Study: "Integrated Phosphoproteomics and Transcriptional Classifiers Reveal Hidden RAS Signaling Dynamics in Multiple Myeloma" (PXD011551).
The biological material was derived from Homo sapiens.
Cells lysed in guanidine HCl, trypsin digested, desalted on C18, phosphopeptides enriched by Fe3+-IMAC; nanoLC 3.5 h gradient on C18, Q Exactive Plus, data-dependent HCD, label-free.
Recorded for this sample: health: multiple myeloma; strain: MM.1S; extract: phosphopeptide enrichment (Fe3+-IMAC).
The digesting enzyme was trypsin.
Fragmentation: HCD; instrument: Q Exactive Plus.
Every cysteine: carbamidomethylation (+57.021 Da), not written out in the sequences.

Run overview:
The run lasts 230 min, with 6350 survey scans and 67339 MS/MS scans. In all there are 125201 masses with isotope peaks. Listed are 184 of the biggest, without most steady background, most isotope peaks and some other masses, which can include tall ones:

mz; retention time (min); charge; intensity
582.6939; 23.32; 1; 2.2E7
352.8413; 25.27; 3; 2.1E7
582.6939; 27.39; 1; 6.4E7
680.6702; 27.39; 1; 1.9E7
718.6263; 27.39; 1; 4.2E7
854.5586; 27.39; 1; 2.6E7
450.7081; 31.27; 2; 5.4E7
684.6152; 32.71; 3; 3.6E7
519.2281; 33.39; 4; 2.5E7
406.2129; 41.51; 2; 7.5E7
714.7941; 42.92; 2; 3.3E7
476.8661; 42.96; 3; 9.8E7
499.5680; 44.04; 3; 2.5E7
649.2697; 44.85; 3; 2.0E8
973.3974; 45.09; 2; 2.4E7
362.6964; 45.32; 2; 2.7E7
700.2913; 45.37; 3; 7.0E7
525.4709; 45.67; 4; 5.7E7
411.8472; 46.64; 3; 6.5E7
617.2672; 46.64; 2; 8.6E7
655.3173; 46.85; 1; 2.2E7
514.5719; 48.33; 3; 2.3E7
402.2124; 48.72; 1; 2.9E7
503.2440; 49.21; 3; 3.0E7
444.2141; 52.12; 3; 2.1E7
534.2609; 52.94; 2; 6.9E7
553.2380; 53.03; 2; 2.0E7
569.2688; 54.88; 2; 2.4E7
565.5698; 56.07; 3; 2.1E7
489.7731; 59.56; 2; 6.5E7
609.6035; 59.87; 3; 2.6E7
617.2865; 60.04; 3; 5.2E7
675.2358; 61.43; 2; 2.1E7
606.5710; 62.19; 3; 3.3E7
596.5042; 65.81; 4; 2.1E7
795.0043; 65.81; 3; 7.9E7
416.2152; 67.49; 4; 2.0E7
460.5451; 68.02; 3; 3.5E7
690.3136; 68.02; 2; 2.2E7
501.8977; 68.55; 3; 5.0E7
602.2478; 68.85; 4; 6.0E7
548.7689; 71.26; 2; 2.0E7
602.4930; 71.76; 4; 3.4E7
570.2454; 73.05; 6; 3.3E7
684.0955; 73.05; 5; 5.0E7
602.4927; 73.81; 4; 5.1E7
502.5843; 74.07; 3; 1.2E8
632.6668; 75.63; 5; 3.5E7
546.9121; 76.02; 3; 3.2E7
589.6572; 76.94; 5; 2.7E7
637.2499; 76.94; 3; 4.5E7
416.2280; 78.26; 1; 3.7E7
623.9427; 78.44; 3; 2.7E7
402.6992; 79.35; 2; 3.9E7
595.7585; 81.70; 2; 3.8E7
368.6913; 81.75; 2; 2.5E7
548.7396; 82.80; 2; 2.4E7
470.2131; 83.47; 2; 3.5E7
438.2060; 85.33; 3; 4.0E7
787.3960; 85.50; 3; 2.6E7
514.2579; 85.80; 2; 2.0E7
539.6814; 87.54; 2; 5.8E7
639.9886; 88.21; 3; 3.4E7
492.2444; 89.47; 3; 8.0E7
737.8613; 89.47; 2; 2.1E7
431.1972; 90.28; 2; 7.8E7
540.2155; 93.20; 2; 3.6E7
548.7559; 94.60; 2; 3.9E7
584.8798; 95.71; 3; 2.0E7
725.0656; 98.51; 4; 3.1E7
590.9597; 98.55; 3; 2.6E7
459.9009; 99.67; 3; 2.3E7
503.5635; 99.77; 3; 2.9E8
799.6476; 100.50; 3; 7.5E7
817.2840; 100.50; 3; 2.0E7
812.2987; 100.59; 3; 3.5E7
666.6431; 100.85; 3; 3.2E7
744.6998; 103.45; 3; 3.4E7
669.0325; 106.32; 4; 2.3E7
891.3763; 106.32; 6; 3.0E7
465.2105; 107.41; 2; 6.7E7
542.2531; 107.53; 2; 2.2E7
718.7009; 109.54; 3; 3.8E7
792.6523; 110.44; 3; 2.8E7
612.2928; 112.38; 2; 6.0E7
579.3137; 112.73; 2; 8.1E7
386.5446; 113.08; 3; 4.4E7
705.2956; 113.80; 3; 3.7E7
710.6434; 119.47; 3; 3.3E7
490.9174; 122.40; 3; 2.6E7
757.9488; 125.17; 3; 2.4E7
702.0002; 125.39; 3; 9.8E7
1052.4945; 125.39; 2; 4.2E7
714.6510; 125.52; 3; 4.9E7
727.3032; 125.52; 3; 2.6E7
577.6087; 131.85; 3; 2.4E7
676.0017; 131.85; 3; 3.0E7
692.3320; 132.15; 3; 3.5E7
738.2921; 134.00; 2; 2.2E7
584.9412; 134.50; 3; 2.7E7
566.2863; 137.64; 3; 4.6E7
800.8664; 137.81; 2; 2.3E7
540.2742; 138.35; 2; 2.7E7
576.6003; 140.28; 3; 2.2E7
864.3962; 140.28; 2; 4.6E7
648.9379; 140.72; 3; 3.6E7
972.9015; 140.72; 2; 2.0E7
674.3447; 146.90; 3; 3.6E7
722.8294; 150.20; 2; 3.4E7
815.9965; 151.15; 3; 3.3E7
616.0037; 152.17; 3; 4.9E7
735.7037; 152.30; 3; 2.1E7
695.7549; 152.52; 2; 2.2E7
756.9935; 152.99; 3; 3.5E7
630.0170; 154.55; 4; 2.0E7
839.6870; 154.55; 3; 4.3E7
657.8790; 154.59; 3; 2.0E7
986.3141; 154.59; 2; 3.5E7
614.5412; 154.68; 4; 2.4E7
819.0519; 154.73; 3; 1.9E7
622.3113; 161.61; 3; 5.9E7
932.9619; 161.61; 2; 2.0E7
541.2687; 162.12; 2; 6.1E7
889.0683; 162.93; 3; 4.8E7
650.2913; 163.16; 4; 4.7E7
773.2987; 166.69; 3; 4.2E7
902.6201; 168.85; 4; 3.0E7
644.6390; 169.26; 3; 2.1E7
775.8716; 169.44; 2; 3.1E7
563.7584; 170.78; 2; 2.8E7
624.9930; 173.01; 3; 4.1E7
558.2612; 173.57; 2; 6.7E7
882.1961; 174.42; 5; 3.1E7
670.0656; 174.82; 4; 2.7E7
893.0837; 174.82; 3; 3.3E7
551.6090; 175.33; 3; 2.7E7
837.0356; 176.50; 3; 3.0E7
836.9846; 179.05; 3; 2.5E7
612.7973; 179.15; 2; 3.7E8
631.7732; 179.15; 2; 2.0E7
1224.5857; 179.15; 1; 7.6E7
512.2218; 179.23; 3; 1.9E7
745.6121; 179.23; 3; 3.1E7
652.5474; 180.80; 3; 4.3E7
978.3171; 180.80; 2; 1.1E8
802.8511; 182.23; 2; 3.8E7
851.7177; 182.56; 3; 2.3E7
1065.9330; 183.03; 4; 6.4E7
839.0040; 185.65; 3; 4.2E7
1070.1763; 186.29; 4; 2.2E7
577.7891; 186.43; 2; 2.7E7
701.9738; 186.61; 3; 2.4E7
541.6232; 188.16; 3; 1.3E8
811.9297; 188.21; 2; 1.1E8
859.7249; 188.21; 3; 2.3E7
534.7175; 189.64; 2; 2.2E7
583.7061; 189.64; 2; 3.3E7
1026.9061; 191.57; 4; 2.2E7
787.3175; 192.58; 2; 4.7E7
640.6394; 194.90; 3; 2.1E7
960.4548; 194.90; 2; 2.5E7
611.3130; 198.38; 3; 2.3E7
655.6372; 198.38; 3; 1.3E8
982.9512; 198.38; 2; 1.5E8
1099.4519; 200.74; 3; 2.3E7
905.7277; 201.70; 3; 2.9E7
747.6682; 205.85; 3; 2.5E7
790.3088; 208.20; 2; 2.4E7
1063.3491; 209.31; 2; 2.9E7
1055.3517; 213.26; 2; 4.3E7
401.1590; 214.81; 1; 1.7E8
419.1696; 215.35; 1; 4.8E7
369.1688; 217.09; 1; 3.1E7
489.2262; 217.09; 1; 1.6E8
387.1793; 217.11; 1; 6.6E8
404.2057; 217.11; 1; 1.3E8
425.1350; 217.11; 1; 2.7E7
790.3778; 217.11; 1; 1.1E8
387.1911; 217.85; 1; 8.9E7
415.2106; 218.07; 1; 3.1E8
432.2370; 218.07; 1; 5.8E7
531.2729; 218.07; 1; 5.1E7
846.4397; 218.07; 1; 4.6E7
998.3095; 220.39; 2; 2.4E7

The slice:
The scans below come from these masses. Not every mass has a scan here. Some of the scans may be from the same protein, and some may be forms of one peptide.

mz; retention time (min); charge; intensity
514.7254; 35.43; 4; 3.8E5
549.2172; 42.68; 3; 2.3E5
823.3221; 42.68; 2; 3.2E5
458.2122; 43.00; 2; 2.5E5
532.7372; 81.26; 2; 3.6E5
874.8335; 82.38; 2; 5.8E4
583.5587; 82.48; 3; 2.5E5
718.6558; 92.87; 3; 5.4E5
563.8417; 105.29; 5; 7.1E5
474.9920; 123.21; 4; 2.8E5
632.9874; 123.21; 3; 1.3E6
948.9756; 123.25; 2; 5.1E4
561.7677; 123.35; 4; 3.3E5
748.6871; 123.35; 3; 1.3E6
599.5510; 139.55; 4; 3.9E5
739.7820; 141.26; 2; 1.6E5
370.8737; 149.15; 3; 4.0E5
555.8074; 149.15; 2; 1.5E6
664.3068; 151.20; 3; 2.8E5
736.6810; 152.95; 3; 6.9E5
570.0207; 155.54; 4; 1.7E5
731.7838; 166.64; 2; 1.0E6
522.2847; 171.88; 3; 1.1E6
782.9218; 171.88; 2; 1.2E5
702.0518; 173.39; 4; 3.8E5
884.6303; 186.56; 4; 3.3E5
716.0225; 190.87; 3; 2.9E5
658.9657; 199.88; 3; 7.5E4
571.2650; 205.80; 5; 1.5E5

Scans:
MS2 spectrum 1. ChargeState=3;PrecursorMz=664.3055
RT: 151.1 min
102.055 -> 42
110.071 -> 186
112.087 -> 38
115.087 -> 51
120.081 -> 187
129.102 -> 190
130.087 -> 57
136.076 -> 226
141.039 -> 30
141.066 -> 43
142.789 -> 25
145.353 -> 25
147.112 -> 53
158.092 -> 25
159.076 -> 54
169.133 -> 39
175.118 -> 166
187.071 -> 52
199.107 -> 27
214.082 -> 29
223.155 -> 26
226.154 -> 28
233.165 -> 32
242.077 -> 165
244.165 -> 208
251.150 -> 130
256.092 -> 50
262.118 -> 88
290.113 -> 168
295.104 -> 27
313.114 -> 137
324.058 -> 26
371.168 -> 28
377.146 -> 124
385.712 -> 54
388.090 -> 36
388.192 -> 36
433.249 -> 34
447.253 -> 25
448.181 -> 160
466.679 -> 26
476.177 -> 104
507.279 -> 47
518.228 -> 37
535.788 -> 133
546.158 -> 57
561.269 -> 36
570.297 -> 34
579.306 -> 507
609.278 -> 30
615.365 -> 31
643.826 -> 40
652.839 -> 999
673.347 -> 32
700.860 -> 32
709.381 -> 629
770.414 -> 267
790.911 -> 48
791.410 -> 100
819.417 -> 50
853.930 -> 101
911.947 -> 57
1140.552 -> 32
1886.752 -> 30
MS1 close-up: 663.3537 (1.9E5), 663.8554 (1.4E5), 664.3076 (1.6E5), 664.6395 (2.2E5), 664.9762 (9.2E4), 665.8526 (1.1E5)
Assignments:
652.84 y12^2
709.38 y13^2
579.31 y11^2
770.41 y7
136.08 immonium Y
120.08 immonium F
175.12 y1
313.11 b4-H3PO4
535.79 y10^2
476.18 b5-H3PO4
853.93 y16-H3PO4^2
159.08 a2
385.71 y7^2
187.07 b2
256.09 b3-H3PO4
819.42 y15^2
790.91 y14^2
507.28 y9^2
112.09 immonium R-NH3
388.19 SGSR internal
388.09 S[Phospho]GY internal
570.30 y11-H2O^2
158.09 y1-NH3
Best hit: ADS[Phospho]GYLFSGSRPPSQVSR (99%)

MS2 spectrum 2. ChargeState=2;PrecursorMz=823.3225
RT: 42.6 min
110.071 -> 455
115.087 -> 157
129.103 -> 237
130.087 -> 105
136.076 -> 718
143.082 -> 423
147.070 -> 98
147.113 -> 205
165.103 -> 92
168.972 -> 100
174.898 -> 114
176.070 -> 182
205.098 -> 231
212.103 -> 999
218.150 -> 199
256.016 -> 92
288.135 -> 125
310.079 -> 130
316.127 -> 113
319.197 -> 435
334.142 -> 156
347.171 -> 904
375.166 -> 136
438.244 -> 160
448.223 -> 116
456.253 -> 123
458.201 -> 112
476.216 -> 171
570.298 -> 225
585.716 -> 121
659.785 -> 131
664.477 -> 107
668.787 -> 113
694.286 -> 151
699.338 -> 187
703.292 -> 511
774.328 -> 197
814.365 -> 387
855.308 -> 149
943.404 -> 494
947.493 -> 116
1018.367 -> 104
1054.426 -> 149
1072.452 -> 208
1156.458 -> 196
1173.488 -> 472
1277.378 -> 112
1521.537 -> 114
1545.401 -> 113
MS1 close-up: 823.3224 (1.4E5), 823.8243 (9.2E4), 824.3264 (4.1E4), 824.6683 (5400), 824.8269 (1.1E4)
Assignments:
212.10 b3-H3PO4
136.08 immonium Y
703.29 y12-H3PO4^2
943.40 y8
1173.49 y10
110.07 immonium H
319.20 y3
143.08 b2
814.37 y7
129.10 y1-H2O
570.30 y5
1072.45 y9
147.11 y1
218.15 y2
774.33 precursor-H3PO4^2
1156.46 y10-NH3
699.34 y6
476.22 b5-H3PO4
438.24 y4-H2O
115.09 a2
1054.43 y9-H2O
375.17 b4-H3PO4
659.79 y11-H2O^2
310.08 b3
456.25 y4
668.79 y11^2
130.09 y1-NH3
Best hit: AAS[Phospho]YTEEDENHTAK (99%)

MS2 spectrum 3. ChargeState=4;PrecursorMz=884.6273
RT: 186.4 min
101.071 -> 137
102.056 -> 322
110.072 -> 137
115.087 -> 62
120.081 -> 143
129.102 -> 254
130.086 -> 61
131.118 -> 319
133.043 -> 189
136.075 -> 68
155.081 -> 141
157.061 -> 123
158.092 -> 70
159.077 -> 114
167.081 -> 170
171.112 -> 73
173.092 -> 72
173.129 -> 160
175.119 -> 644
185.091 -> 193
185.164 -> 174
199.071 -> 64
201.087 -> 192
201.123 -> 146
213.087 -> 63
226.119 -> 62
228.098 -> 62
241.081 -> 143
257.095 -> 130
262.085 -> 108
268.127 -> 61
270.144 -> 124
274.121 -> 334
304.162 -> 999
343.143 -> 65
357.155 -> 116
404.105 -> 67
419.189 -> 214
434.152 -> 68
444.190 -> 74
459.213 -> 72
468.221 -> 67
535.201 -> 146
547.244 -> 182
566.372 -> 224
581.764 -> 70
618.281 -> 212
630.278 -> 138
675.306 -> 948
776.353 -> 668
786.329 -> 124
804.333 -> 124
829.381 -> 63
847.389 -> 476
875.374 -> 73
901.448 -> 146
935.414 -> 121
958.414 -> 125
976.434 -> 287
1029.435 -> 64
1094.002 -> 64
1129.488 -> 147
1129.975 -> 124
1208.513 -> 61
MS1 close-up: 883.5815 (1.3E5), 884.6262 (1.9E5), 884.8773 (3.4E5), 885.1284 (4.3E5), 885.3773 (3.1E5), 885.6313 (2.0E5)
Assignments:
304.16 y2
675.31 y6
776.35 y7
175.12 y1
847.39 y8
274.12 b2
102.06 immonium E
976.43 y9
419.19 y3
618.28 y5
185.09 DP-CO internal
201.09 AE internal
133.04 immonium C(cam)
547.24 y4
173.13 LS-CO internal
1129.49 y21-H3PO4^2
535.20 b4
201.12 LS internal
155.08 AT-H2O internal
630.28 b5-H2O
101.07 immonium Q
958.41 y9-H2O
804.33 b7-H2O
159.08 SA internal
262.09 CT internal
173.09 AT internal
158.09 y1-NH3
434.15 b3
829.38 y8-H2O
213.09 DP internal
Best hit: LCCTLSSLSSAAETGRDPLDS[Phospho]EEEATGAQDER (35%) / LCCTLSSLSSAAET[Phospho]GRDPLDSEEEATGAQDER (15%) / LCCTLSSLSS[Phospho]AAETGRDPLDSEEEATGAQDER (15%) / LCCTLSSLS[Phospho]SAAETGRDPLDSEEEATGAQDER (10%)
Too few site-determining ions to place the modification firmly.

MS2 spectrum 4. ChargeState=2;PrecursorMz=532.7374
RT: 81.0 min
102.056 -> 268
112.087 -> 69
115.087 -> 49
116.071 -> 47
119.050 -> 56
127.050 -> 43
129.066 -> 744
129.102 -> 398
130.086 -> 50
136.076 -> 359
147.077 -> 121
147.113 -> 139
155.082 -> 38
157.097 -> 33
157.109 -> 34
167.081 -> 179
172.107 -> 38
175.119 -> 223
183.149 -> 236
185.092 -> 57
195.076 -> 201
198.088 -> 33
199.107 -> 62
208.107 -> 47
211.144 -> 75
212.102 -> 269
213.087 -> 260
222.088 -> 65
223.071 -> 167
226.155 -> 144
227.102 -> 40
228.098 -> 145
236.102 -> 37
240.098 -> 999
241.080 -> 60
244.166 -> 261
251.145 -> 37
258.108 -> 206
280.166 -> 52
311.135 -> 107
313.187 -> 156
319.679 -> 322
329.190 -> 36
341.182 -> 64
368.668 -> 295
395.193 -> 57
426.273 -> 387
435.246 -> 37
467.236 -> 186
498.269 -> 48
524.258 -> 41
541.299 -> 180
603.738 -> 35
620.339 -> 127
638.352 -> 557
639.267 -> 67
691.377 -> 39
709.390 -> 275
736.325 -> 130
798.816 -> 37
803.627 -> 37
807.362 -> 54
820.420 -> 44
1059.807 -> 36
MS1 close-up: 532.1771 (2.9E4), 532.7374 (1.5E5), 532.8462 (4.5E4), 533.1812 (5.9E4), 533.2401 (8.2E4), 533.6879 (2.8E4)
Assignments:
240.10 b2-H2O
638.35 y6-H3PO4
129.10 y1-H2O
426.27 y4-H3PO4
319.68 y6-H3PO4^2
368.67 y6^2
709.39 y7-H3PO4
102.06 a1
244.17 y2
213.09 PD internal
258.11 b2
541.30 y5-H3PO4
313.19 y3-H3PO4
226.16 y2-H2O
147.11 y1
736.33 y6
311.14 b3-H2O
639.27 y5
241.08 b2-NH3
185.09 PD-CO internal
807.36 y7
130.09 y1-NH3
Best hit: EQAPDIS[Phospho]PK (99%)

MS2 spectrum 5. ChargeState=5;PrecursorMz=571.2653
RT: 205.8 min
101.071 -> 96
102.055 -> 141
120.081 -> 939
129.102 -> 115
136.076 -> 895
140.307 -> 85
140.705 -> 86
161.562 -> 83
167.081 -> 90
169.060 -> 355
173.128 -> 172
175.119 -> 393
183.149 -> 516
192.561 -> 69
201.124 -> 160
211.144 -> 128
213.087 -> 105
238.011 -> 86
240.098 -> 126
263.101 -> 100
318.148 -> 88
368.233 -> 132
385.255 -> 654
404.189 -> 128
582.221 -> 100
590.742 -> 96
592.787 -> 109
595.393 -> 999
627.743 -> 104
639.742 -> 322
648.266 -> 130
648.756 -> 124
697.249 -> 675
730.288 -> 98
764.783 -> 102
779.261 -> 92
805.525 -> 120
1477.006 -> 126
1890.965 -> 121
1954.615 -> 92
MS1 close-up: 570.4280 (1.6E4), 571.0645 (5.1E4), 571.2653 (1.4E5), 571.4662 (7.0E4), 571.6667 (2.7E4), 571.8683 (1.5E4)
Assignments:
595.39 y5
120.08 immonium F
136.08 immonium Y
697.25 b11^2
385.26 y3
183.15 PL-CO internal
175.12 y1
639.74 b10^2
173.13 a2
201.12 b2
102.06 immonium E
368.23 y3-NH3
648.27 b11-H3PO4^2
404.19 b7-H3PO4^2
211.14 PL internal
805.53 y7
213.09 DP internal
582.22 b9^2
263.10 FD internal
590.74 b10-H3PO4^2
Best hit: TVHRDS[Phospho]EEEDDYLFDDPLPIPLR at M+1 (85%) / T[Phospho]VHRDSEEEDDYLFDDPLPIPLR at M+1 (5%)
Too few site-determining ions to place the modification firmly.

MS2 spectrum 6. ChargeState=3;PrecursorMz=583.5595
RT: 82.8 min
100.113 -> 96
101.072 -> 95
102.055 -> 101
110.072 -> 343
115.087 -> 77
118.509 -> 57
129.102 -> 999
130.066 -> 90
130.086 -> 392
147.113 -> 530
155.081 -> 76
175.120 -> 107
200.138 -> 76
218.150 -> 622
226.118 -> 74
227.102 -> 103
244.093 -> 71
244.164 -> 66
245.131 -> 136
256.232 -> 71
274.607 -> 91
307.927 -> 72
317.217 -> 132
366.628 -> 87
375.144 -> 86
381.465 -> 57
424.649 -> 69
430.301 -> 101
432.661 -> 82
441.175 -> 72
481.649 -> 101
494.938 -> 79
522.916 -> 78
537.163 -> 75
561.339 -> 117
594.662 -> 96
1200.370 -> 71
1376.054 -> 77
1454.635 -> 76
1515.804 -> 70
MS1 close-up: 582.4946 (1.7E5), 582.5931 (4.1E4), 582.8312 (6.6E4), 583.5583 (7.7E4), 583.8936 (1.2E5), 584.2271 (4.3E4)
Assignments:
129.10 y1-H2O
218.15 y2
147.11 y1
130.09 y1-NH3
110.07 immonium H
245.13 ML internal
317.22 y3
561.34 y5
227.10 b2-NH3
430.30 y4
481.65 b8-H3PO4^2
594.66 b9^2
101.07 immonium Q
200.14 y2-H2O
226.12 b2-H2O
244.09 DQ internal
Best hit: KDHS[Phospho]DS[Phospho]DDQMLVAK (99%)

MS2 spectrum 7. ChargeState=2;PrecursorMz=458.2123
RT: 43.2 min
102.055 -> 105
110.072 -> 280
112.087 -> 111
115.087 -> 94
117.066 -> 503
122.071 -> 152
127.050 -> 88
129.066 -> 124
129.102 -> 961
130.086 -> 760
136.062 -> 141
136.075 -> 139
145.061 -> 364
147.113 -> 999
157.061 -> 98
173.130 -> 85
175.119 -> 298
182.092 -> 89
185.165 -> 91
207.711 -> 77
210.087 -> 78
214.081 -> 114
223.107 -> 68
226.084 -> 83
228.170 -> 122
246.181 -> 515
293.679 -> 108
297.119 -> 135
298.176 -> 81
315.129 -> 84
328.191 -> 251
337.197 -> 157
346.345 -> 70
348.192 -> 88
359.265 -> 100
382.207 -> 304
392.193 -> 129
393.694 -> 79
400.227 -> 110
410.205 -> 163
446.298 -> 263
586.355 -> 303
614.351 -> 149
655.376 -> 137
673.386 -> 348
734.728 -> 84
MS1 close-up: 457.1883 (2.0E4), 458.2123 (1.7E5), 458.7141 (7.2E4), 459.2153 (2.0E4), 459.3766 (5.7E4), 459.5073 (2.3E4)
Assignments:
147.11 y1
129.10 y1-H2O
130.09 y1-NH3
246.18 y2
117.07 a2
145.06 b2
673.39 y7-H3PO4
586.36 y6-H3PO4
446.30 y4
337.20 y7-H3PO4^2
228.17 y2-H2O
214.08 b3-H2O
293.68 y6-H3PO4^2
359.27 y3
127.05 b2-H2O
Best hit: GSSS[Phospho]ASIVK (95%)

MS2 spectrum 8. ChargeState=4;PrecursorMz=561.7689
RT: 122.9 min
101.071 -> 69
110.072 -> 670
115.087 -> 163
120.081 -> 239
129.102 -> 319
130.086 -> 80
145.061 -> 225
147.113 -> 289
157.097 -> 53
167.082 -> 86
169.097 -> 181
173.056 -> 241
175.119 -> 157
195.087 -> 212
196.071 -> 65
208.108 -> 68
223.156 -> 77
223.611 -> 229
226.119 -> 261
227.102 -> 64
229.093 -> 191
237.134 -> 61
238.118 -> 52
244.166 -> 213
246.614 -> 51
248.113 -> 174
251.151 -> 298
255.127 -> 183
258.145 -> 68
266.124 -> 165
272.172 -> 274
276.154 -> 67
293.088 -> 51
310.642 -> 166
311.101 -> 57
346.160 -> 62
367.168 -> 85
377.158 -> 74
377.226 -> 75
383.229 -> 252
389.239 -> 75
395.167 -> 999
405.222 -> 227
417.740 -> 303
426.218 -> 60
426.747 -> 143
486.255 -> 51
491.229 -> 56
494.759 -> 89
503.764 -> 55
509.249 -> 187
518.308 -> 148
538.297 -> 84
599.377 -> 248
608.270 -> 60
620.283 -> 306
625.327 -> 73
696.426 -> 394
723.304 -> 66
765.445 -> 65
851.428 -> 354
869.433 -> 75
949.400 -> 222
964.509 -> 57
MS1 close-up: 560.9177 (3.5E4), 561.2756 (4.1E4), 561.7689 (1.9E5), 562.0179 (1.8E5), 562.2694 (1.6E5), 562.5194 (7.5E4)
Assignments:
395.17 b4
110.07 immonium H
851.43 y8-H3PO4
129.10 y1-H2O
620.28 b6
251.15 HL internal
147.11 y1
226.12 PQ internal
405.22 PAVH internal
949.40 y8
244.17 y2
195.09 b2
169.10 PA internal
248.11 b3-H2O
310.64 b6^2
266.12 b3
518.31 PAVHL internal
538.30 y5-H3PO4
130.09 y1-NH3
223.16 HL-CO internal
377.16 b4-H2O
625.33 y6-H3PO4
101.07 immonium Q
723.30 y6
227.10 EP internal
346.16 b7^2
237.13 VH internal
426.22 y8-H3PO4^2
964.51 y9-H3PO4
157.10 y3-H3PO4^2
246.61 b5^2
Best hit: HGAEPQASPAVHLPESPQS[Phospho]PK (75%) / HGAEPQASPAVHLPES[Phospho]PQSPK (20%)
Too few site-determining ions to place the modification firmly.

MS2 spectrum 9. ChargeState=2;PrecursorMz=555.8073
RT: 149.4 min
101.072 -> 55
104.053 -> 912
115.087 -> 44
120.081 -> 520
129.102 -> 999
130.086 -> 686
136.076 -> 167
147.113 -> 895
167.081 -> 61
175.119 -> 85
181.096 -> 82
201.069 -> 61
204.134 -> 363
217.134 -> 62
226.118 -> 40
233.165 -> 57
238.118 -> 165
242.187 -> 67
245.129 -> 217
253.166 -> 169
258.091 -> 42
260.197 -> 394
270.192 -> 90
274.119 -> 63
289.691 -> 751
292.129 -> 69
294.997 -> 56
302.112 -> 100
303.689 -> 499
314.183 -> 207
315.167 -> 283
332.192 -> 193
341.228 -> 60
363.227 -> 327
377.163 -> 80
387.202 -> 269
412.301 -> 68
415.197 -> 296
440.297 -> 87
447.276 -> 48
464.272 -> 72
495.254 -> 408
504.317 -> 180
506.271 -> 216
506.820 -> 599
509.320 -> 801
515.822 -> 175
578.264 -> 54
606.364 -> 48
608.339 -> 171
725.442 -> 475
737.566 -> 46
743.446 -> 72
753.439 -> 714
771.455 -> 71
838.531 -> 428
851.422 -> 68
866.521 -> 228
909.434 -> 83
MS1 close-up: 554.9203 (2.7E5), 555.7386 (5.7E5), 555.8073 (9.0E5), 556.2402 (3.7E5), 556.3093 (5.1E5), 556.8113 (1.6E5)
Assignments:
129.10 y1-H2O
147.11 y1
509.32 b5-H3PO4
753.44 b7-H3PO4
130.09 y1-NH3
506.82 precursor-H3PO4^2
120.08 immonium F
303.69 b6-H3PO4^2
260.20 y2
866.52 b8-H3PO4
245.13 PF internal
504.32 y4
253.17 b2-NH3
270.19 b2
440.30 b4
743.45 y7-H3PO4
851.42 b7
412.30 a4
242.19 y2-H2O
217.13 PF-CO internal
341.23 b3
Best hit: LRAVS[Phospho]PFLK (99%)

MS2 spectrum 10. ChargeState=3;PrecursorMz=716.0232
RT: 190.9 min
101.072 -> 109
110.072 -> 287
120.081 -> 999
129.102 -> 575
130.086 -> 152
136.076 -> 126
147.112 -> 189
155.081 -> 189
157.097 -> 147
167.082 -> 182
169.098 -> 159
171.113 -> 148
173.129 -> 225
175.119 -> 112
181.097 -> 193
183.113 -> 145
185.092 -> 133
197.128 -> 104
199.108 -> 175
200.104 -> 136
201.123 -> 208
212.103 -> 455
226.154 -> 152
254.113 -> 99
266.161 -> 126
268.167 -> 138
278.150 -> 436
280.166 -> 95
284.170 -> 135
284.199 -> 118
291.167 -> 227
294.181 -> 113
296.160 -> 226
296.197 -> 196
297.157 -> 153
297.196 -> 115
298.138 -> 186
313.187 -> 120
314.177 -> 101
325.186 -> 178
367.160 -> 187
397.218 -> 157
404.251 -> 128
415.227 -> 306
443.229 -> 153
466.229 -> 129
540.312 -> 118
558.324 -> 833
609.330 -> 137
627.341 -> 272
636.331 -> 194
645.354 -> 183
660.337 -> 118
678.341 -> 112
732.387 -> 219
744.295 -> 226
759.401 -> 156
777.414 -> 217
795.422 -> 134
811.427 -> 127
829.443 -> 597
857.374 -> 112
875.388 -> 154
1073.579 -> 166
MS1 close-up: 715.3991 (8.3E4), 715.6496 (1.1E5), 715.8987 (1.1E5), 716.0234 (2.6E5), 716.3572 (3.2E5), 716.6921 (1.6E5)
Assignments:
120.08 immonium F
558.32 y6
829.44 y9
129.10 y1-H2O
278.15 PPT-H2O internal
415.23 y9^2
627.34 y7-H2O
291.17 y3
296.16 PPT internal
744.30 b7-H2O
732.39 y8
777.41 b8-H3PO4
636.33 y13^2
181.10 PT-H2O internal
155.08 PG internal
147.11 y1
298.14 PAE internal
645.35 y7
167.08 PS-H2O internal
325.19 PGLG internal
199.11 PT internal
169.10 PA internal
875.39 b8
443.23 PPTF internal
130.09 y1-NH3
171.11 GL internal
157.10 PS-CO internal
268.17 b3
185.09 PS internal
466.23 b5-H3PO4
404.25 y4
811.43 y9-H2O
540.31 y6-H2O
857.37 b8-H2O
197.13 b2
314.18 y7-H2O^2
Best hit: VPAES[Phospho]PTLPPTFPSSPGLGSK (98%)

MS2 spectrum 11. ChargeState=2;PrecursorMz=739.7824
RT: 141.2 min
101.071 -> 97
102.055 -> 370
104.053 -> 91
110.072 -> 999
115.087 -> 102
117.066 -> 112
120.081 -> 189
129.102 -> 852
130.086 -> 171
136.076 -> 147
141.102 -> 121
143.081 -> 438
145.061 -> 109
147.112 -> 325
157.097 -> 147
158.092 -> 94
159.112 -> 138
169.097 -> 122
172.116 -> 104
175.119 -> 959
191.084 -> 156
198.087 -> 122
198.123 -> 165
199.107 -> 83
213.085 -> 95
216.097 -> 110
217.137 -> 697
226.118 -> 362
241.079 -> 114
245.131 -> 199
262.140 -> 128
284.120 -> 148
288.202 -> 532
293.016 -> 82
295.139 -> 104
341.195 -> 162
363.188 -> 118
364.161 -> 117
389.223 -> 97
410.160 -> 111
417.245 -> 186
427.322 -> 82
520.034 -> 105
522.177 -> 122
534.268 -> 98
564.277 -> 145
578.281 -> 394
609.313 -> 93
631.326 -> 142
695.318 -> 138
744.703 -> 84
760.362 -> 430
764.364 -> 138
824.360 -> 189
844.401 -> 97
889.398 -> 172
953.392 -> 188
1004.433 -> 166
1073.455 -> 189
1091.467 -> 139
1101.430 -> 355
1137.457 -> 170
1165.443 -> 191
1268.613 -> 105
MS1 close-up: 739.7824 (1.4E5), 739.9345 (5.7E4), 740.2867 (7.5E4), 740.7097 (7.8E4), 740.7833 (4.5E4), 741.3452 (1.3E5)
Assignments:
175.12 y1
288.20 y2
760.36 y6-CH4SO
102.06 immonium E
226.12 b3-H2O
824.36 y6
953.39 y7
417.25 y3
1137.46 y9-H3PO4
1004.43 y8-CH4SO
564.28 y4
695.32 y5
117.07 a2
145.06 b2
158.09 y1-NH3
104.05 immonium M
Best hit: GSVS[Phospho]DEEMM[Oxidation]ELR (95%)

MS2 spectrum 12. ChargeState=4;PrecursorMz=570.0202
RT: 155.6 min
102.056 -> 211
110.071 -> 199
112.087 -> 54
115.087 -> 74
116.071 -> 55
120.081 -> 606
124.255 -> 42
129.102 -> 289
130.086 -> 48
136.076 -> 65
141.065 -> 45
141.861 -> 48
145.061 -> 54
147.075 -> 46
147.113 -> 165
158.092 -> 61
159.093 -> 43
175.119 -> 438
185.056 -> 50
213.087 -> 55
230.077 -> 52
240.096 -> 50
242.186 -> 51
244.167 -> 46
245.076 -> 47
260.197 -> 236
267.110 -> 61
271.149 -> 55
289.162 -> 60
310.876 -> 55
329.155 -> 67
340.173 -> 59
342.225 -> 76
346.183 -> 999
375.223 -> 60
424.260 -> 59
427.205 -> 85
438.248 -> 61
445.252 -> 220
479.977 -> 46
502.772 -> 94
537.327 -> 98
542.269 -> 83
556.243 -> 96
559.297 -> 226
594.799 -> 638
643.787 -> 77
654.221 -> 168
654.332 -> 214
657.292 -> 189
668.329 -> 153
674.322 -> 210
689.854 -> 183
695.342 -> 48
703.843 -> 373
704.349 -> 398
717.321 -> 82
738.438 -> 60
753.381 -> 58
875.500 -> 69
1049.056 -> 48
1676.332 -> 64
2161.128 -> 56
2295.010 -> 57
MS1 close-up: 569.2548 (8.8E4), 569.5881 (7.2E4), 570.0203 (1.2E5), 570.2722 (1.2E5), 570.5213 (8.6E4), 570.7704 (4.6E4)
Assignments:
346.18 y3
594.80 b10-H3PO4^2
120.08 immonium F
175.12 y1
704.35 b12-H3PO4^2 M+1
703.84 b12-H3PO4^2
559.30 y5
445.25 y4
102.06 immonium E
674.32 y6
110.07 immonium H
657.29 y6-NH3
668.33 b11-H3PO4^2
502.77 b8^2
542.27 y5-NH3
717.32 b11^2
643.79 b10^2
342.23 b3
875.50 b7
329.16 y3-NH3
438.25 b7^2
158.09 y1-NH3
267.11 HE internal
738.44 b6
289.16 y2
753.38 b13-H3PO4^2
271.15 y2-H2O
112.09 immonium R-NH3
230.08 DN internal
159.09 immonium W
Best hit: GKRPLWHES[Phospho]DFAVDNVGNR (98%)

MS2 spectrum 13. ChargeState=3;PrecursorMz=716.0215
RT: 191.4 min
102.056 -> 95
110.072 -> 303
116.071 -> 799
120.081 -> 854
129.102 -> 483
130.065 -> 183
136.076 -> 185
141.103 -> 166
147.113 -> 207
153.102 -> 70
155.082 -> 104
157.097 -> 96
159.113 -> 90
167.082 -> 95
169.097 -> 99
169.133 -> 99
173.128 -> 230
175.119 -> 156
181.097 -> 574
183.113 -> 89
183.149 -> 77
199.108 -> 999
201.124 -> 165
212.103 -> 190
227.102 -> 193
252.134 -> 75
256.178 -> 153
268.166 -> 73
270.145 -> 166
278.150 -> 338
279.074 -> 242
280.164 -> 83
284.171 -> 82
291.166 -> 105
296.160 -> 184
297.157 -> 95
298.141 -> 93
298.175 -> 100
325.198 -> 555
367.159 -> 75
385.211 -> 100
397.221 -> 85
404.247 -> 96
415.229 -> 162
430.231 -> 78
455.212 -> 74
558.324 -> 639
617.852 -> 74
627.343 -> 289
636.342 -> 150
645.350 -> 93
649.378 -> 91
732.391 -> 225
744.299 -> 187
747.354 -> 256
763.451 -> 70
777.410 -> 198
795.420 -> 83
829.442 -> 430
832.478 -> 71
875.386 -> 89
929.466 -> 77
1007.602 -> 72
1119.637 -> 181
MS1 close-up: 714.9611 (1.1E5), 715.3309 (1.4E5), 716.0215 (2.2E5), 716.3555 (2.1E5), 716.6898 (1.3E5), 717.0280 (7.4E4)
The same precursor as scan 10. Recurring here: scan 10's y3, y4, y6, y7, y8, y9, y9^2 and y13^2.
Assignments:
120.08 immonium F
558.32 y6
129.10 y1-H2O
829.44 y9
278.15 PPT-H2O internal
627.34 y7-H2O
732.39 y8
147.11 y1
777.41 b8-H3PO4
744.30 b7-H2O
296.16 PPT internal
415.23 y9^2
636.34 y13^2
291.17 y3
169.13 a2
404.25 y4
102.06 immonium E
298.14 PAE internal
645.35 y7
875.39 b8
268.17 b3
Best hit: VPAES[Phospho]PTLPPTFPSSPGLGSK (85%) / VPAESPT[Phospho]LPPTFPSSPGLGSK (5%)
Too few site-determining ions to place the modification firmly.

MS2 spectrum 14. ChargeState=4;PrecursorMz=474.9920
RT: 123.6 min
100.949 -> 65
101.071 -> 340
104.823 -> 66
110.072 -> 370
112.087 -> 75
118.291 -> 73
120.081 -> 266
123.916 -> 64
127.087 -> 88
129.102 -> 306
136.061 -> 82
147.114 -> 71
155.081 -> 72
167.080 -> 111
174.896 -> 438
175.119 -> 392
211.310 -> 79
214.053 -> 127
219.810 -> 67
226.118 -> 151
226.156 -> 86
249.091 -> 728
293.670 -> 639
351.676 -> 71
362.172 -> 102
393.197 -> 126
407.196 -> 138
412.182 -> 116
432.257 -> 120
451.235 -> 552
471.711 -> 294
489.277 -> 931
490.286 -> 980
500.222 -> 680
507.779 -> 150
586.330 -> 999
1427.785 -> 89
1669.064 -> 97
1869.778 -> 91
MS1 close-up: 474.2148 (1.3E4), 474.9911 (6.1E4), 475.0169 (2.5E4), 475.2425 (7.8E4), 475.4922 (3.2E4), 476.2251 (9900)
Assignments:
586.33 y6
490.29 b4-H3PO4
489.28 y5
500.22 b8^2
293.67 y6^2
451.24 b8-H3PO4^2
175.12 y1
110.07 immonium H
101.07 immonium Q
471.71 b7^2
226.12 PQ internal
507.78 b9-H3PO4^2
407.20 b6^2
432.26 y4
412.18 PQEG internal
127.09 PG-CO internal
112.09 immonium R-NH3
155.08 PG internal
Best hit: HRLT[Phospho]PQEGLQAPGGSLR (99%)

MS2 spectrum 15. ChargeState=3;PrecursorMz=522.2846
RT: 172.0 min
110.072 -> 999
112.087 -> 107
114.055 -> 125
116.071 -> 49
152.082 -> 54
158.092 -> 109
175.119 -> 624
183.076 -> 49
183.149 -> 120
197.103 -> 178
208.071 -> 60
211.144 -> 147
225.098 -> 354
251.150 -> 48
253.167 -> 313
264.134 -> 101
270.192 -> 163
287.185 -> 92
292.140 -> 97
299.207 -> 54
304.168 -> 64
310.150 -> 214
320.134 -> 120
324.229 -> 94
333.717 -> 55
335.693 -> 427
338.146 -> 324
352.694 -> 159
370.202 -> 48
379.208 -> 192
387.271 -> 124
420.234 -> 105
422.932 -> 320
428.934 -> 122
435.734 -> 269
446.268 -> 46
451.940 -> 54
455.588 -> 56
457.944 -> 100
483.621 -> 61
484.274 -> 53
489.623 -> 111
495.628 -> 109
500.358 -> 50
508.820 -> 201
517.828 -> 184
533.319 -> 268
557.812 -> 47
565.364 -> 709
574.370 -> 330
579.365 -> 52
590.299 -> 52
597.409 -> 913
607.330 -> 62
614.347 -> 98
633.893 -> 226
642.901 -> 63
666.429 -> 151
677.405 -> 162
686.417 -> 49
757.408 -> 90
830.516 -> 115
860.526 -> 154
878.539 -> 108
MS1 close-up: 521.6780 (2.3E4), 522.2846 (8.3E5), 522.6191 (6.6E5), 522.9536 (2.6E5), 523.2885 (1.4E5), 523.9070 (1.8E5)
Assignments:
110.07 immonium H
597.41 y5
565.36 y10-H3PO4^2
175.12 y1
225.10 SH internal
338.15 b3
435.73 b8-H3PO4^2
633.89 y11-H3PO4^2
310.15 a3
508.82 y9-H3PO4^2
197.10 SH-CO internal
270.19 LR internal
677.41 y12-H3PO4^2
352.69 b6^2
860.53 y8-H3PO4
666.43 y6-H3PO4
211.14 PL internal
114.06 b1
387.27 y3
183.15 PL-CO internal
320.13 b3-H2O
489.62 precursor-H3PO4^3
158.09 y1-NH3
112.09 immonium R-NH3
614.35 y10^2
324.23 PLL internal
304.17 b5^2
607.33 b5
455.59 y11^3
333.72 y6-H3PO4^2
299.21 y5^2
590.30 b5-NH3
500.36 y4
183.08 b2-H2O
251.15 HL internal
557.81 y9^2
Best hit: [Acetyl]-ASHLRPPS[Phospho]PLLVR (99%)

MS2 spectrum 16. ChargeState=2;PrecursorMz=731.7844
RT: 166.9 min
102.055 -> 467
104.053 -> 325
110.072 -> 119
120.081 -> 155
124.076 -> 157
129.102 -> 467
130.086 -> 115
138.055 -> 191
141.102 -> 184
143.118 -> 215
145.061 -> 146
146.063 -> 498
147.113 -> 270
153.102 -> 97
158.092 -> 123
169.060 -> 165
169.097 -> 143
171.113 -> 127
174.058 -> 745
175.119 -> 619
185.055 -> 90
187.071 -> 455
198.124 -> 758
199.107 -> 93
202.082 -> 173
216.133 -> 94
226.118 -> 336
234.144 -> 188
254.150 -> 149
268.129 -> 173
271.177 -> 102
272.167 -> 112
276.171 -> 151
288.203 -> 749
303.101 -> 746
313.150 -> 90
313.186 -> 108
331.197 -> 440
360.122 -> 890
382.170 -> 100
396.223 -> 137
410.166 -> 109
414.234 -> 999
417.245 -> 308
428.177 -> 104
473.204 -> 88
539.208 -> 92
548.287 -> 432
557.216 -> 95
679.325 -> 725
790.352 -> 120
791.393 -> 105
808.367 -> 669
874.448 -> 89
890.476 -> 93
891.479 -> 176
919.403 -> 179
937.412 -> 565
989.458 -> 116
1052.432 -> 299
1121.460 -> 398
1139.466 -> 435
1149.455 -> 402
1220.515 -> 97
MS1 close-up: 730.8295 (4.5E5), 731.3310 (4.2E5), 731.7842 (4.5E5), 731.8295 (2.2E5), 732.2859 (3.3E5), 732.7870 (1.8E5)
Compared with scan 11, this peptide measures about 16.00 Da lighter. The peaks in common include scan 11's b2, y1, y2 and y3. Moved by the same mass: that scan's y4 to 548.29, y5 to 679.33, y6 to 808.37, y7 to 937.41.
Assignments:
288.20 y2
679.33 y5
808.37 y6
175.12 y1
937.41 y7
102.06 immonium E
548.29 y4
1121.46 y9-H3PO4
226.12 b3-H2O
104.05 immonium M
417.25 y3
1052.43 y8
919.40 y7-H2O
145.06 b2
158.09 y1-NH3
790.35 y6-H2O
428.18 b5-H3PO4
271.18 y2-NH3
557.22 b6-H3PO4
216.13 a3
313.15 b4-H3PO4
Best hit: GSVS[Phospho]DEEMMELR (70%) / GS[Phospho]VSDEEMMELR (25%)
Too few site-determining ions to place the modification firmly.

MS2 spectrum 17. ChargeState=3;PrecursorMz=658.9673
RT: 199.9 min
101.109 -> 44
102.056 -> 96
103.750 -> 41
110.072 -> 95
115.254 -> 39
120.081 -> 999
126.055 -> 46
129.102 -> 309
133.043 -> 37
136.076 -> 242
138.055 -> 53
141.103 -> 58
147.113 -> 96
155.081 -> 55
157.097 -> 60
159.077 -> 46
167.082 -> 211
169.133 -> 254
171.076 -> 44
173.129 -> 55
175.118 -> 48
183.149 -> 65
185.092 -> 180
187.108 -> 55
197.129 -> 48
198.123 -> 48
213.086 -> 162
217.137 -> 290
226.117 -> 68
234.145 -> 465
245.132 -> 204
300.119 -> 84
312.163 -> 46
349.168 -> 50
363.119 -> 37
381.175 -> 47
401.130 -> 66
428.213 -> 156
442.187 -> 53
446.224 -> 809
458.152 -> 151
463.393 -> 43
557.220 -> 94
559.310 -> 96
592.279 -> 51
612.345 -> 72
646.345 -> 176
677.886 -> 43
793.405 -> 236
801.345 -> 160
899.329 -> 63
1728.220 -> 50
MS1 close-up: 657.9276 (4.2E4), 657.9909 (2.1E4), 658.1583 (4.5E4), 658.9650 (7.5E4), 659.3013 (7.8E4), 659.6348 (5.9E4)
Assignments:
120.08 immonium F
446.22 y4
234.15 y2
129.10 y1-H2O
217.14 a2
793.41 y7
167.08 PS-H2O internal
245.13 b2
185.09 PS internal
646.35 y6
213.09 DP internal
801.35 b8-H3PO4
428.21 y4-H2O
147.11 y1
559.31 y5
300.12 DPS internal
899.33 b8
157.10 VG internal
187.11 SV internal
349.17 y3
Best hit: IMVGS[Phospho]TDDPSVFSLPDSK (60%) / IMVGST[Phospho]DDPSVFSLPDSK (30%) / IMVGSTDDPS[Phospho]VFSLPDSK (10%)
Too few site-determining ions to place the modification firmly.

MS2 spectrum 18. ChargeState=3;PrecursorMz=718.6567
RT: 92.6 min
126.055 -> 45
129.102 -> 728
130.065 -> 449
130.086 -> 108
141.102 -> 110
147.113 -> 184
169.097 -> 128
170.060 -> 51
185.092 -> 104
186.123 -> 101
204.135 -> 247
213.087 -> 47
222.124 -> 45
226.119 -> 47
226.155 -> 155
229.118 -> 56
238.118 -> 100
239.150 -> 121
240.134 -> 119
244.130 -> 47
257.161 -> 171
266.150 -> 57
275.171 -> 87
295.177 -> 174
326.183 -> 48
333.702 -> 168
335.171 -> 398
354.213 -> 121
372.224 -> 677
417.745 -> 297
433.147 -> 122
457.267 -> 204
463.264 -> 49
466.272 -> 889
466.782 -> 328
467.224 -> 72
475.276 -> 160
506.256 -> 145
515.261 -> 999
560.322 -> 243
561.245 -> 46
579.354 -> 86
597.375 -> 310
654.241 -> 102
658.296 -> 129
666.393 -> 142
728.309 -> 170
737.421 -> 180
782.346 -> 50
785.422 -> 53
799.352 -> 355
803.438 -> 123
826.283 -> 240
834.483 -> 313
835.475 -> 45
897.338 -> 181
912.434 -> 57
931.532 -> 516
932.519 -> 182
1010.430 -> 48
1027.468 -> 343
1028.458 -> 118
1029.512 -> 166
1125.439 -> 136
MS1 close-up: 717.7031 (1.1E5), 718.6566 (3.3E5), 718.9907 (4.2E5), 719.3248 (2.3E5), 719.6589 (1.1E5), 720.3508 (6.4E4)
Assignments:
515.26 y10^2
466.27 y10-H3PO4^2
129.10 y1-H2O
372.22 y4
931.53 y10-H3PO4
799.35 b8-H3PO4
1027.47 b10-H3PO4
834.48 y9-H3PO4
597.38 y6
417.75 y9-H3PO4^2
204.14 y2
826.28 b7
147.11 y1
897.34 b8
737.42 y8-H3PO4
257.16 b2
728.31 b7-H3PO4
333.70 y7-H3PO4^2
1029.51 y10
226.16 PK internal
506.26 y10-H2O^2
666.39 y7-H3PO4
1125.44 b10
658.30 PPAS[Phospho]PK internal
169.10 PA internal
433.15 PPAS[Phospho] internal
239.15 b2-H2O
354.21 y4-H2O
240.13 b2-NH3
141.10 PA-CO internal
130.09 y1-NH3
185.09 DP-CO internal
654.24 b5
186.12 y2-H2O
275.17 y3
912.43 b9-H3PO4
266.15 PPA internal
229.12 LD internal
1010.43 b9
326.18 b3-H3PO4
213.09 DP internal
226.12 PAG internal
561.25 PAS[Phospho]PK internal
Best hit: KQS[Phospho]TEGDALDPPAS[Phospho]PKPAGK (80%) / KQST[Phospho]EGDALDPPAS[Phospho]PKPAGK (15%)
Too few site-determining ions to place the modification firmly.

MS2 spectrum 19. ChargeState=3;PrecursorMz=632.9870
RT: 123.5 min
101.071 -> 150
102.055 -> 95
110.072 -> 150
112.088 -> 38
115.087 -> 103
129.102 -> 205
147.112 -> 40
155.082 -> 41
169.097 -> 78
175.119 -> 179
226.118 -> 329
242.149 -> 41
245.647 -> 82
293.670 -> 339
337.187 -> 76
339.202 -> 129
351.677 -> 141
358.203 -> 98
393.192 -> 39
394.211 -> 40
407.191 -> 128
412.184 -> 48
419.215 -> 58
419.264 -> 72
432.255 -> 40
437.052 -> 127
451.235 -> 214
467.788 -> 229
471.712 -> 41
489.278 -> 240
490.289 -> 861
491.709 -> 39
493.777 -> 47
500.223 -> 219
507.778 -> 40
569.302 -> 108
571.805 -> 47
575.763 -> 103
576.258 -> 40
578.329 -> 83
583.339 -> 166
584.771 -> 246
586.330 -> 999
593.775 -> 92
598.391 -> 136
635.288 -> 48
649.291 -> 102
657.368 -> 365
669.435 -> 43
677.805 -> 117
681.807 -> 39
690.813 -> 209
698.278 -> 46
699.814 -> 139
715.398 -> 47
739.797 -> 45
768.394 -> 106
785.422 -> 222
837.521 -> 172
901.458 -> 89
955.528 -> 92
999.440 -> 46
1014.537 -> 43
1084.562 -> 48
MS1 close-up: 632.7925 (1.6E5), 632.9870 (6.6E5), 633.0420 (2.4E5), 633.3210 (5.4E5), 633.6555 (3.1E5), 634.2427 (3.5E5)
Same neutral mass as scan 14, in a different charge state and at about the same time. Shared peaks include that scan's b6^2, b7^2, b8^2, y1, y4, y5, y6 and y6^2.
Assignments:
586.33 y6
490.29 b4-H3PO4
657.37 y7
293.67 y6^2
226.12 PQ internal
489.28 y5
785.42 y8
500.22 b8^2
451.24 b8-H3PO4^2
175.12 y1
101.07 immonium Q
110.07 immonium H
407.19 b6^2
569.30 y6-NH3
768.39 y8-NH3
102.06 immonium E
955.53 y10
901.46 b8-H3PO4
245.65 b4-H3PO4^2
169.10 AP internal
412.18 PQEG internal
571.81 b10-H3PO4^2
715.40 b6-H3PO4
999.44 b8
471.71 b7^2
155.08 PG internal
242.15 LQ internal
432.26 y4
507.78 b9-H3PO4^2
491.71 b8-NH3^2
112.09 immonium R-NH3
Best hit: HRLT[Phospho]PQEGLQAPGGSLR (99%)

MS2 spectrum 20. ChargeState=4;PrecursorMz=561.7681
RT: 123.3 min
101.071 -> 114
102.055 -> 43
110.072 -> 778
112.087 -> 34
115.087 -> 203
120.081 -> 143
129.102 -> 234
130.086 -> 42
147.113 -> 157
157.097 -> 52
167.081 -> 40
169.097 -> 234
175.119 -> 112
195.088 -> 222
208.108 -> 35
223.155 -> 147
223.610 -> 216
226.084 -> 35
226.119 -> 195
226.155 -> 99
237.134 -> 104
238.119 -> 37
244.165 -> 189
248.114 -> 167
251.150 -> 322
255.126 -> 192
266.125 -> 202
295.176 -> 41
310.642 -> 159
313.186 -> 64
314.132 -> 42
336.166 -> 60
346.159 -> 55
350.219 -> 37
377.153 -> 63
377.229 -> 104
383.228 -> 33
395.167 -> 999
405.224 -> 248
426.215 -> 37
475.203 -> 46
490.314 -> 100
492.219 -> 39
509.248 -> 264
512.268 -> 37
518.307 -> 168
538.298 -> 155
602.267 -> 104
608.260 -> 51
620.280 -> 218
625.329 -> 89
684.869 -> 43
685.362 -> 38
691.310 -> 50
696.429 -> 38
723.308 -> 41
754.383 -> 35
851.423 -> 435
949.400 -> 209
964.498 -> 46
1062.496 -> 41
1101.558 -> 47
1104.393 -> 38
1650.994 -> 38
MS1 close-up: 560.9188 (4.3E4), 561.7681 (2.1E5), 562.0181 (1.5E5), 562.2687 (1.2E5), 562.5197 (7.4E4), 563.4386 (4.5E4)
Assignments:
395.17 b4
110.07 immonium H
851.42 y8-H3PO4
251.15 HL internal
405.22 PAVH internal
129.10 y1-H2O
169.10 PA internal
195.09 b2
620.28 b6
949.40 y8
266.13 b3
226.12 PQ internal
244.17 y2
518.31 PAVHL internal
248.11 b3-H2O
310.64 b6^2
147.11 y1
538.30 y5-H3PO4
223.16 HL-CO internal
101.07 immonium Q
602.27 b6-H2O
237.13 VH internal
226.16 y2-H2O
625.33 y6-H3PO4
313.19 y3-H3PO4
377.15 b4-H2O
346.16 b7^2
157.10 y3-H3PO4^2
691.31 b7
1101.56 y10-H3PO4
475.20 y8^2
102.06 immonium E
684.87 y13-H3PO4^2
314.13 PES internal
130.09 y1-NH3
723.31 y6
1062.50 y9
492.22 b5
426.22 y8-H3PO4^2
350.22 VHL internal
Best hit: HGAEPQASPAVHLPESPQS[Phospho]PK (98%)

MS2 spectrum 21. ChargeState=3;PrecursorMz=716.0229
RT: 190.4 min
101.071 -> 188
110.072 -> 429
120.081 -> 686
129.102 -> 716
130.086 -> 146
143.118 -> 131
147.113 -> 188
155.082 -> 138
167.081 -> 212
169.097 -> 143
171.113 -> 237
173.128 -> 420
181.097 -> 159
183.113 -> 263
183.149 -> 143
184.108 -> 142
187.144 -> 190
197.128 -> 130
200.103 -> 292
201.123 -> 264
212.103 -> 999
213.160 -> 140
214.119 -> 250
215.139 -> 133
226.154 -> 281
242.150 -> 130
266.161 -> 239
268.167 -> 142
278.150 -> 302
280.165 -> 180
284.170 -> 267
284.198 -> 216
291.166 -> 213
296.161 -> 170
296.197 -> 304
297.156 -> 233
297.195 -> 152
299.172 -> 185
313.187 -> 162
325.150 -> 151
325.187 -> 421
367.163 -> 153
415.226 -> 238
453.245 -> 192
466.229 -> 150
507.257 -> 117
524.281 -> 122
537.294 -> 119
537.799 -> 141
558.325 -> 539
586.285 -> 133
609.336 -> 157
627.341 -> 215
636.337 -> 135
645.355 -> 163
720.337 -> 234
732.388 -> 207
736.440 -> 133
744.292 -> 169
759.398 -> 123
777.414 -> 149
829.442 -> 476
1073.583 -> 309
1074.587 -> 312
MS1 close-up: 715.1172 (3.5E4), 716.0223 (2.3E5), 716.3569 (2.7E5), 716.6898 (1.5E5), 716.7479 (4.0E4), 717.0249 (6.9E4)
Same precursor as scan 10 and at about the same time. The peaks in common include that scan's y1, y3, y6, y7, y8, y9, y9^2 and y13^2.
Assignments:
129.10 y1-H2O
120.08 immonium F
558.33 y6
829.44 y9
325.19 PGLG internal
278.15 PPT-H2O internal
415.23 y9^2
627.34 y7-H2O
291.17 y3
732.39 y8
147.11 y1
296.16 PPT internal
744.29 b7-H2O
645.36 y7
466.23 b5-H3PO4
777.41 b8-H3PO4
130.09 y1-NH3
268.17 b3
636.34 y13^2
197.13 b2
Best hit: VPAES[Phospho]PTLPPTFPSSPGLGSK (90%) / VPAESPT[Phospho]LPPTFPSSPGLGSK (5%)
Too few site-determining ions to place the modification firmly.

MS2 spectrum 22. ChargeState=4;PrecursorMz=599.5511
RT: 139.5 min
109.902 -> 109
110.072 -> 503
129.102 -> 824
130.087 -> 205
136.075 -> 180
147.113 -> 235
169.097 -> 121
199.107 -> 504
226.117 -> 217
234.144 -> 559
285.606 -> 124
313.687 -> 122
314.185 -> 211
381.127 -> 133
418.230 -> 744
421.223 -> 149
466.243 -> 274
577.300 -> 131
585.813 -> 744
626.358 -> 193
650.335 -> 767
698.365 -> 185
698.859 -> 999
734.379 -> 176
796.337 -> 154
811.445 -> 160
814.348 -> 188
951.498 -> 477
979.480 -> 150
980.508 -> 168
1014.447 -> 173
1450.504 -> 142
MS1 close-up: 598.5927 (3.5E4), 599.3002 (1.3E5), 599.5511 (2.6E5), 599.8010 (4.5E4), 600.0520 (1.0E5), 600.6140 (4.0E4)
Assignments:
698.86 y14^2
129.10 y1-H2O
650.34 y13^2
418.23 y4
585.81 y12^2
234.14 y2
199.11 PT internal
110.07 immonium H
466.24 y14^3
147.11 y1
226.12 PQ internal
130.09 y1-NH3
814.35 b7
734.38 y15^2
796.34 b7-H2O
421.22 b4-H3PO4
577.30 y12-NH3^2
169.10 AP internal
Best hit: SLT[Phospho]HPPTIAPEGSRPQGGLPSSK at M+1 (55%) / S[Phospho]LTHPPTIAPEGSRPQGGLPSSK at M+1 (30%)
Too few site-determining ions to place the modification firmly.

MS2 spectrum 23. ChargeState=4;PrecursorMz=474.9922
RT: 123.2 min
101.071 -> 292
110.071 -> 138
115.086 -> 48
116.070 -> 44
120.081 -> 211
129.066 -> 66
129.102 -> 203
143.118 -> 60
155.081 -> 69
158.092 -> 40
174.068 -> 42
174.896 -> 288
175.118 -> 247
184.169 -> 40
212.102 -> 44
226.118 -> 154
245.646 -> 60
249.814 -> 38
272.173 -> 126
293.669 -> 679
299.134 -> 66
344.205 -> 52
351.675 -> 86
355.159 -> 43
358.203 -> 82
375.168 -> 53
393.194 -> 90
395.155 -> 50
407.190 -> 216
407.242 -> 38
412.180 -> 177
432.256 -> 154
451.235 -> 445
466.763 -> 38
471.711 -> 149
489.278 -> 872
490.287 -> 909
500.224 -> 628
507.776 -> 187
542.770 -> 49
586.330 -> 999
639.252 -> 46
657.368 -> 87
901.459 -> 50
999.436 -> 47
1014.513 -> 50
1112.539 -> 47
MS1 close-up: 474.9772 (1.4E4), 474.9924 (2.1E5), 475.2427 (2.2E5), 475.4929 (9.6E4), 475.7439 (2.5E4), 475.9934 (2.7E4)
The same neutral mass as scan 19, in a different charge state and at about the same time. Recurring here: that scan's b8, b8^2, y1, y4, y5, y6, y6^2 and y7.
Assignments:
586.33 y6
490.29 b4-H3PO4
489.28 y5
293.67 y6^2
500.22 b8^2
451.24 b8-H3PO4^2
101.07 immonium Q
175.12 y1
407.19 b6^2
507.78 b9-H3PO4^2
412.18 PQEG internal
432.26 y4
226.12 PQ internal
471.71 b7^2
110.07 immonium H
657.37 y7
358.20 y3-NH3
155.08 PG internal
299.13 PGGS internal
245.65 b4-H3PO4^2
901.46 b8-H3PO4
999.44 b8
212.10 PGG internal
355.16 PQE internal
158.09 y1-NH3
Best hit: HRLT[Phospho]PQEGLQAPGGSLR (99%)

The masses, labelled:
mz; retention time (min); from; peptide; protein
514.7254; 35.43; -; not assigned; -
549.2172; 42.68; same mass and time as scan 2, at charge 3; AAS[Phospho]YTEEDENHTAK; DSG2
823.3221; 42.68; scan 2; AAS[Phospho]YTEEDENHTAK; DSG2
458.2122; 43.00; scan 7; GSSS[Phospho]ASIVK; DSG2
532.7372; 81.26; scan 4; EQAPDIS[Phospho]PK; SETX
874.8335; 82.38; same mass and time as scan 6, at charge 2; KDHS[Phospho]DS[Phospho]DDQMLVAK; GPATCH2
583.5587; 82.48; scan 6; KDHS[Phospho]DS[Phospho]DDQMLVAK; GPATCH2
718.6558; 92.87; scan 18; KQS[Phospho]TEGDALDPPAS[Phospho]PKPAGK (site uncertain); ARID5A
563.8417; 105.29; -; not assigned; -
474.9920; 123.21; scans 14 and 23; HRLT[Phospho]PQEGLQAPGGSLR; ARID5A
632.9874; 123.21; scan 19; HRLT[Phospho]PQEGLQAPGGSLR; ARID5A
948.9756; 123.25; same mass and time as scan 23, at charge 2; HRLT[Phospho]PQEGLQAPGGSLR; ARID5A
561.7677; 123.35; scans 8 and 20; HGAEPQASPAVHLPESPQS[Phospho]PK; ARID5A
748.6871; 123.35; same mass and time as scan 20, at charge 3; HGAEPQASPAVHLPESPQS[Phospho]PK; ARID5A
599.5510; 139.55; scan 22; SLT[Phospho]HPPTIAPEGSRPQGGLPSSK at M+1 (site uncertain); SETX
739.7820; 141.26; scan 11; GSVS[Phospho]DEEMM[Oxidation]ELR; LCP1
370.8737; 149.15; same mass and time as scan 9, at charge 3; LRAVS[Phospho]PFLK; ARID5A
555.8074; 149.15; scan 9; LRAVS[Phospho]PFLK; ARID5A
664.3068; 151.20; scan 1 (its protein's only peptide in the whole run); ADS[Phospho]GYLFSGSRPPSQVSR; TMEM201 (rests on one peptide)
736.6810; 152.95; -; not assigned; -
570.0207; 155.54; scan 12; GKRPLWHES[Phospho]DFAVDNVGNR; GPATCH2
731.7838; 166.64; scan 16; GSVS[Phospho]DEEMMELR (site uncertain); LCP1
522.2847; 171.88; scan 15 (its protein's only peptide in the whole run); [Acetyl]-ASHLRPPS[Phospho]PLLVR; DTX3L (rests on one peptide)
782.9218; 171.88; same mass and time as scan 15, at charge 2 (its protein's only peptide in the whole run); [Acetyl]-ASHLRPPS[Phospho]PLLVR; DTX3L (rests on one peptide)
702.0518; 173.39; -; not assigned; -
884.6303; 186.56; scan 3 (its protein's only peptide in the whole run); LCCTLSSLSSAAETGRDPLDS[Phospho]EEEATGAQDER (only a guess); CFAP410 (or a close relative), if the peptide is right (rests on one peptide)
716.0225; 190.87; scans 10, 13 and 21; VPAES[Phospho]PTLPPTFPSSPGLGSK; ARID5A
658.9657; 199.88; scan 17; IMVGS[Phospho]TDDPSVFSLPDSK (site uncertain); PRKAB2
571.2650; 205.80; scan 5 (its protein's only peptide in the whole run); TVHRDS[Phospho]EEEDDYLFDDPLPIPLR at M+1 (site uncertain); DCLRE1C (rests on one peptide)

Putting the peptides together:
- Scans 2 and 7: 2 peptides of Desmoglein-2 (DSG2, Q14126). These scans cover residues 698-706 and 780-793 of its 1118 residues.
- Scans 4 and 22: 2 peptides of Probable helicase senataxin (SETX, Q7Z333). These scans cover residues 941-949 and 2472-2494 of its 2677 residues.
- Scans 6 and 12: 2 peptides of G patch domain-containing protein 2 (GPATCH2, Q9NW75). These scans cover residues 112-125 and 138-156 of its 528 residues.
- Scans 8, 9, 10, 13, 14, 18, 19, 20, 21 and 23: 5 peptides of AT-rich interactive domain-containing protein 5A (ARID5A, Q03989). These scans cover residues 10-29, 282-302, 310-326, 424-444 and 459-467 of its 594 residues.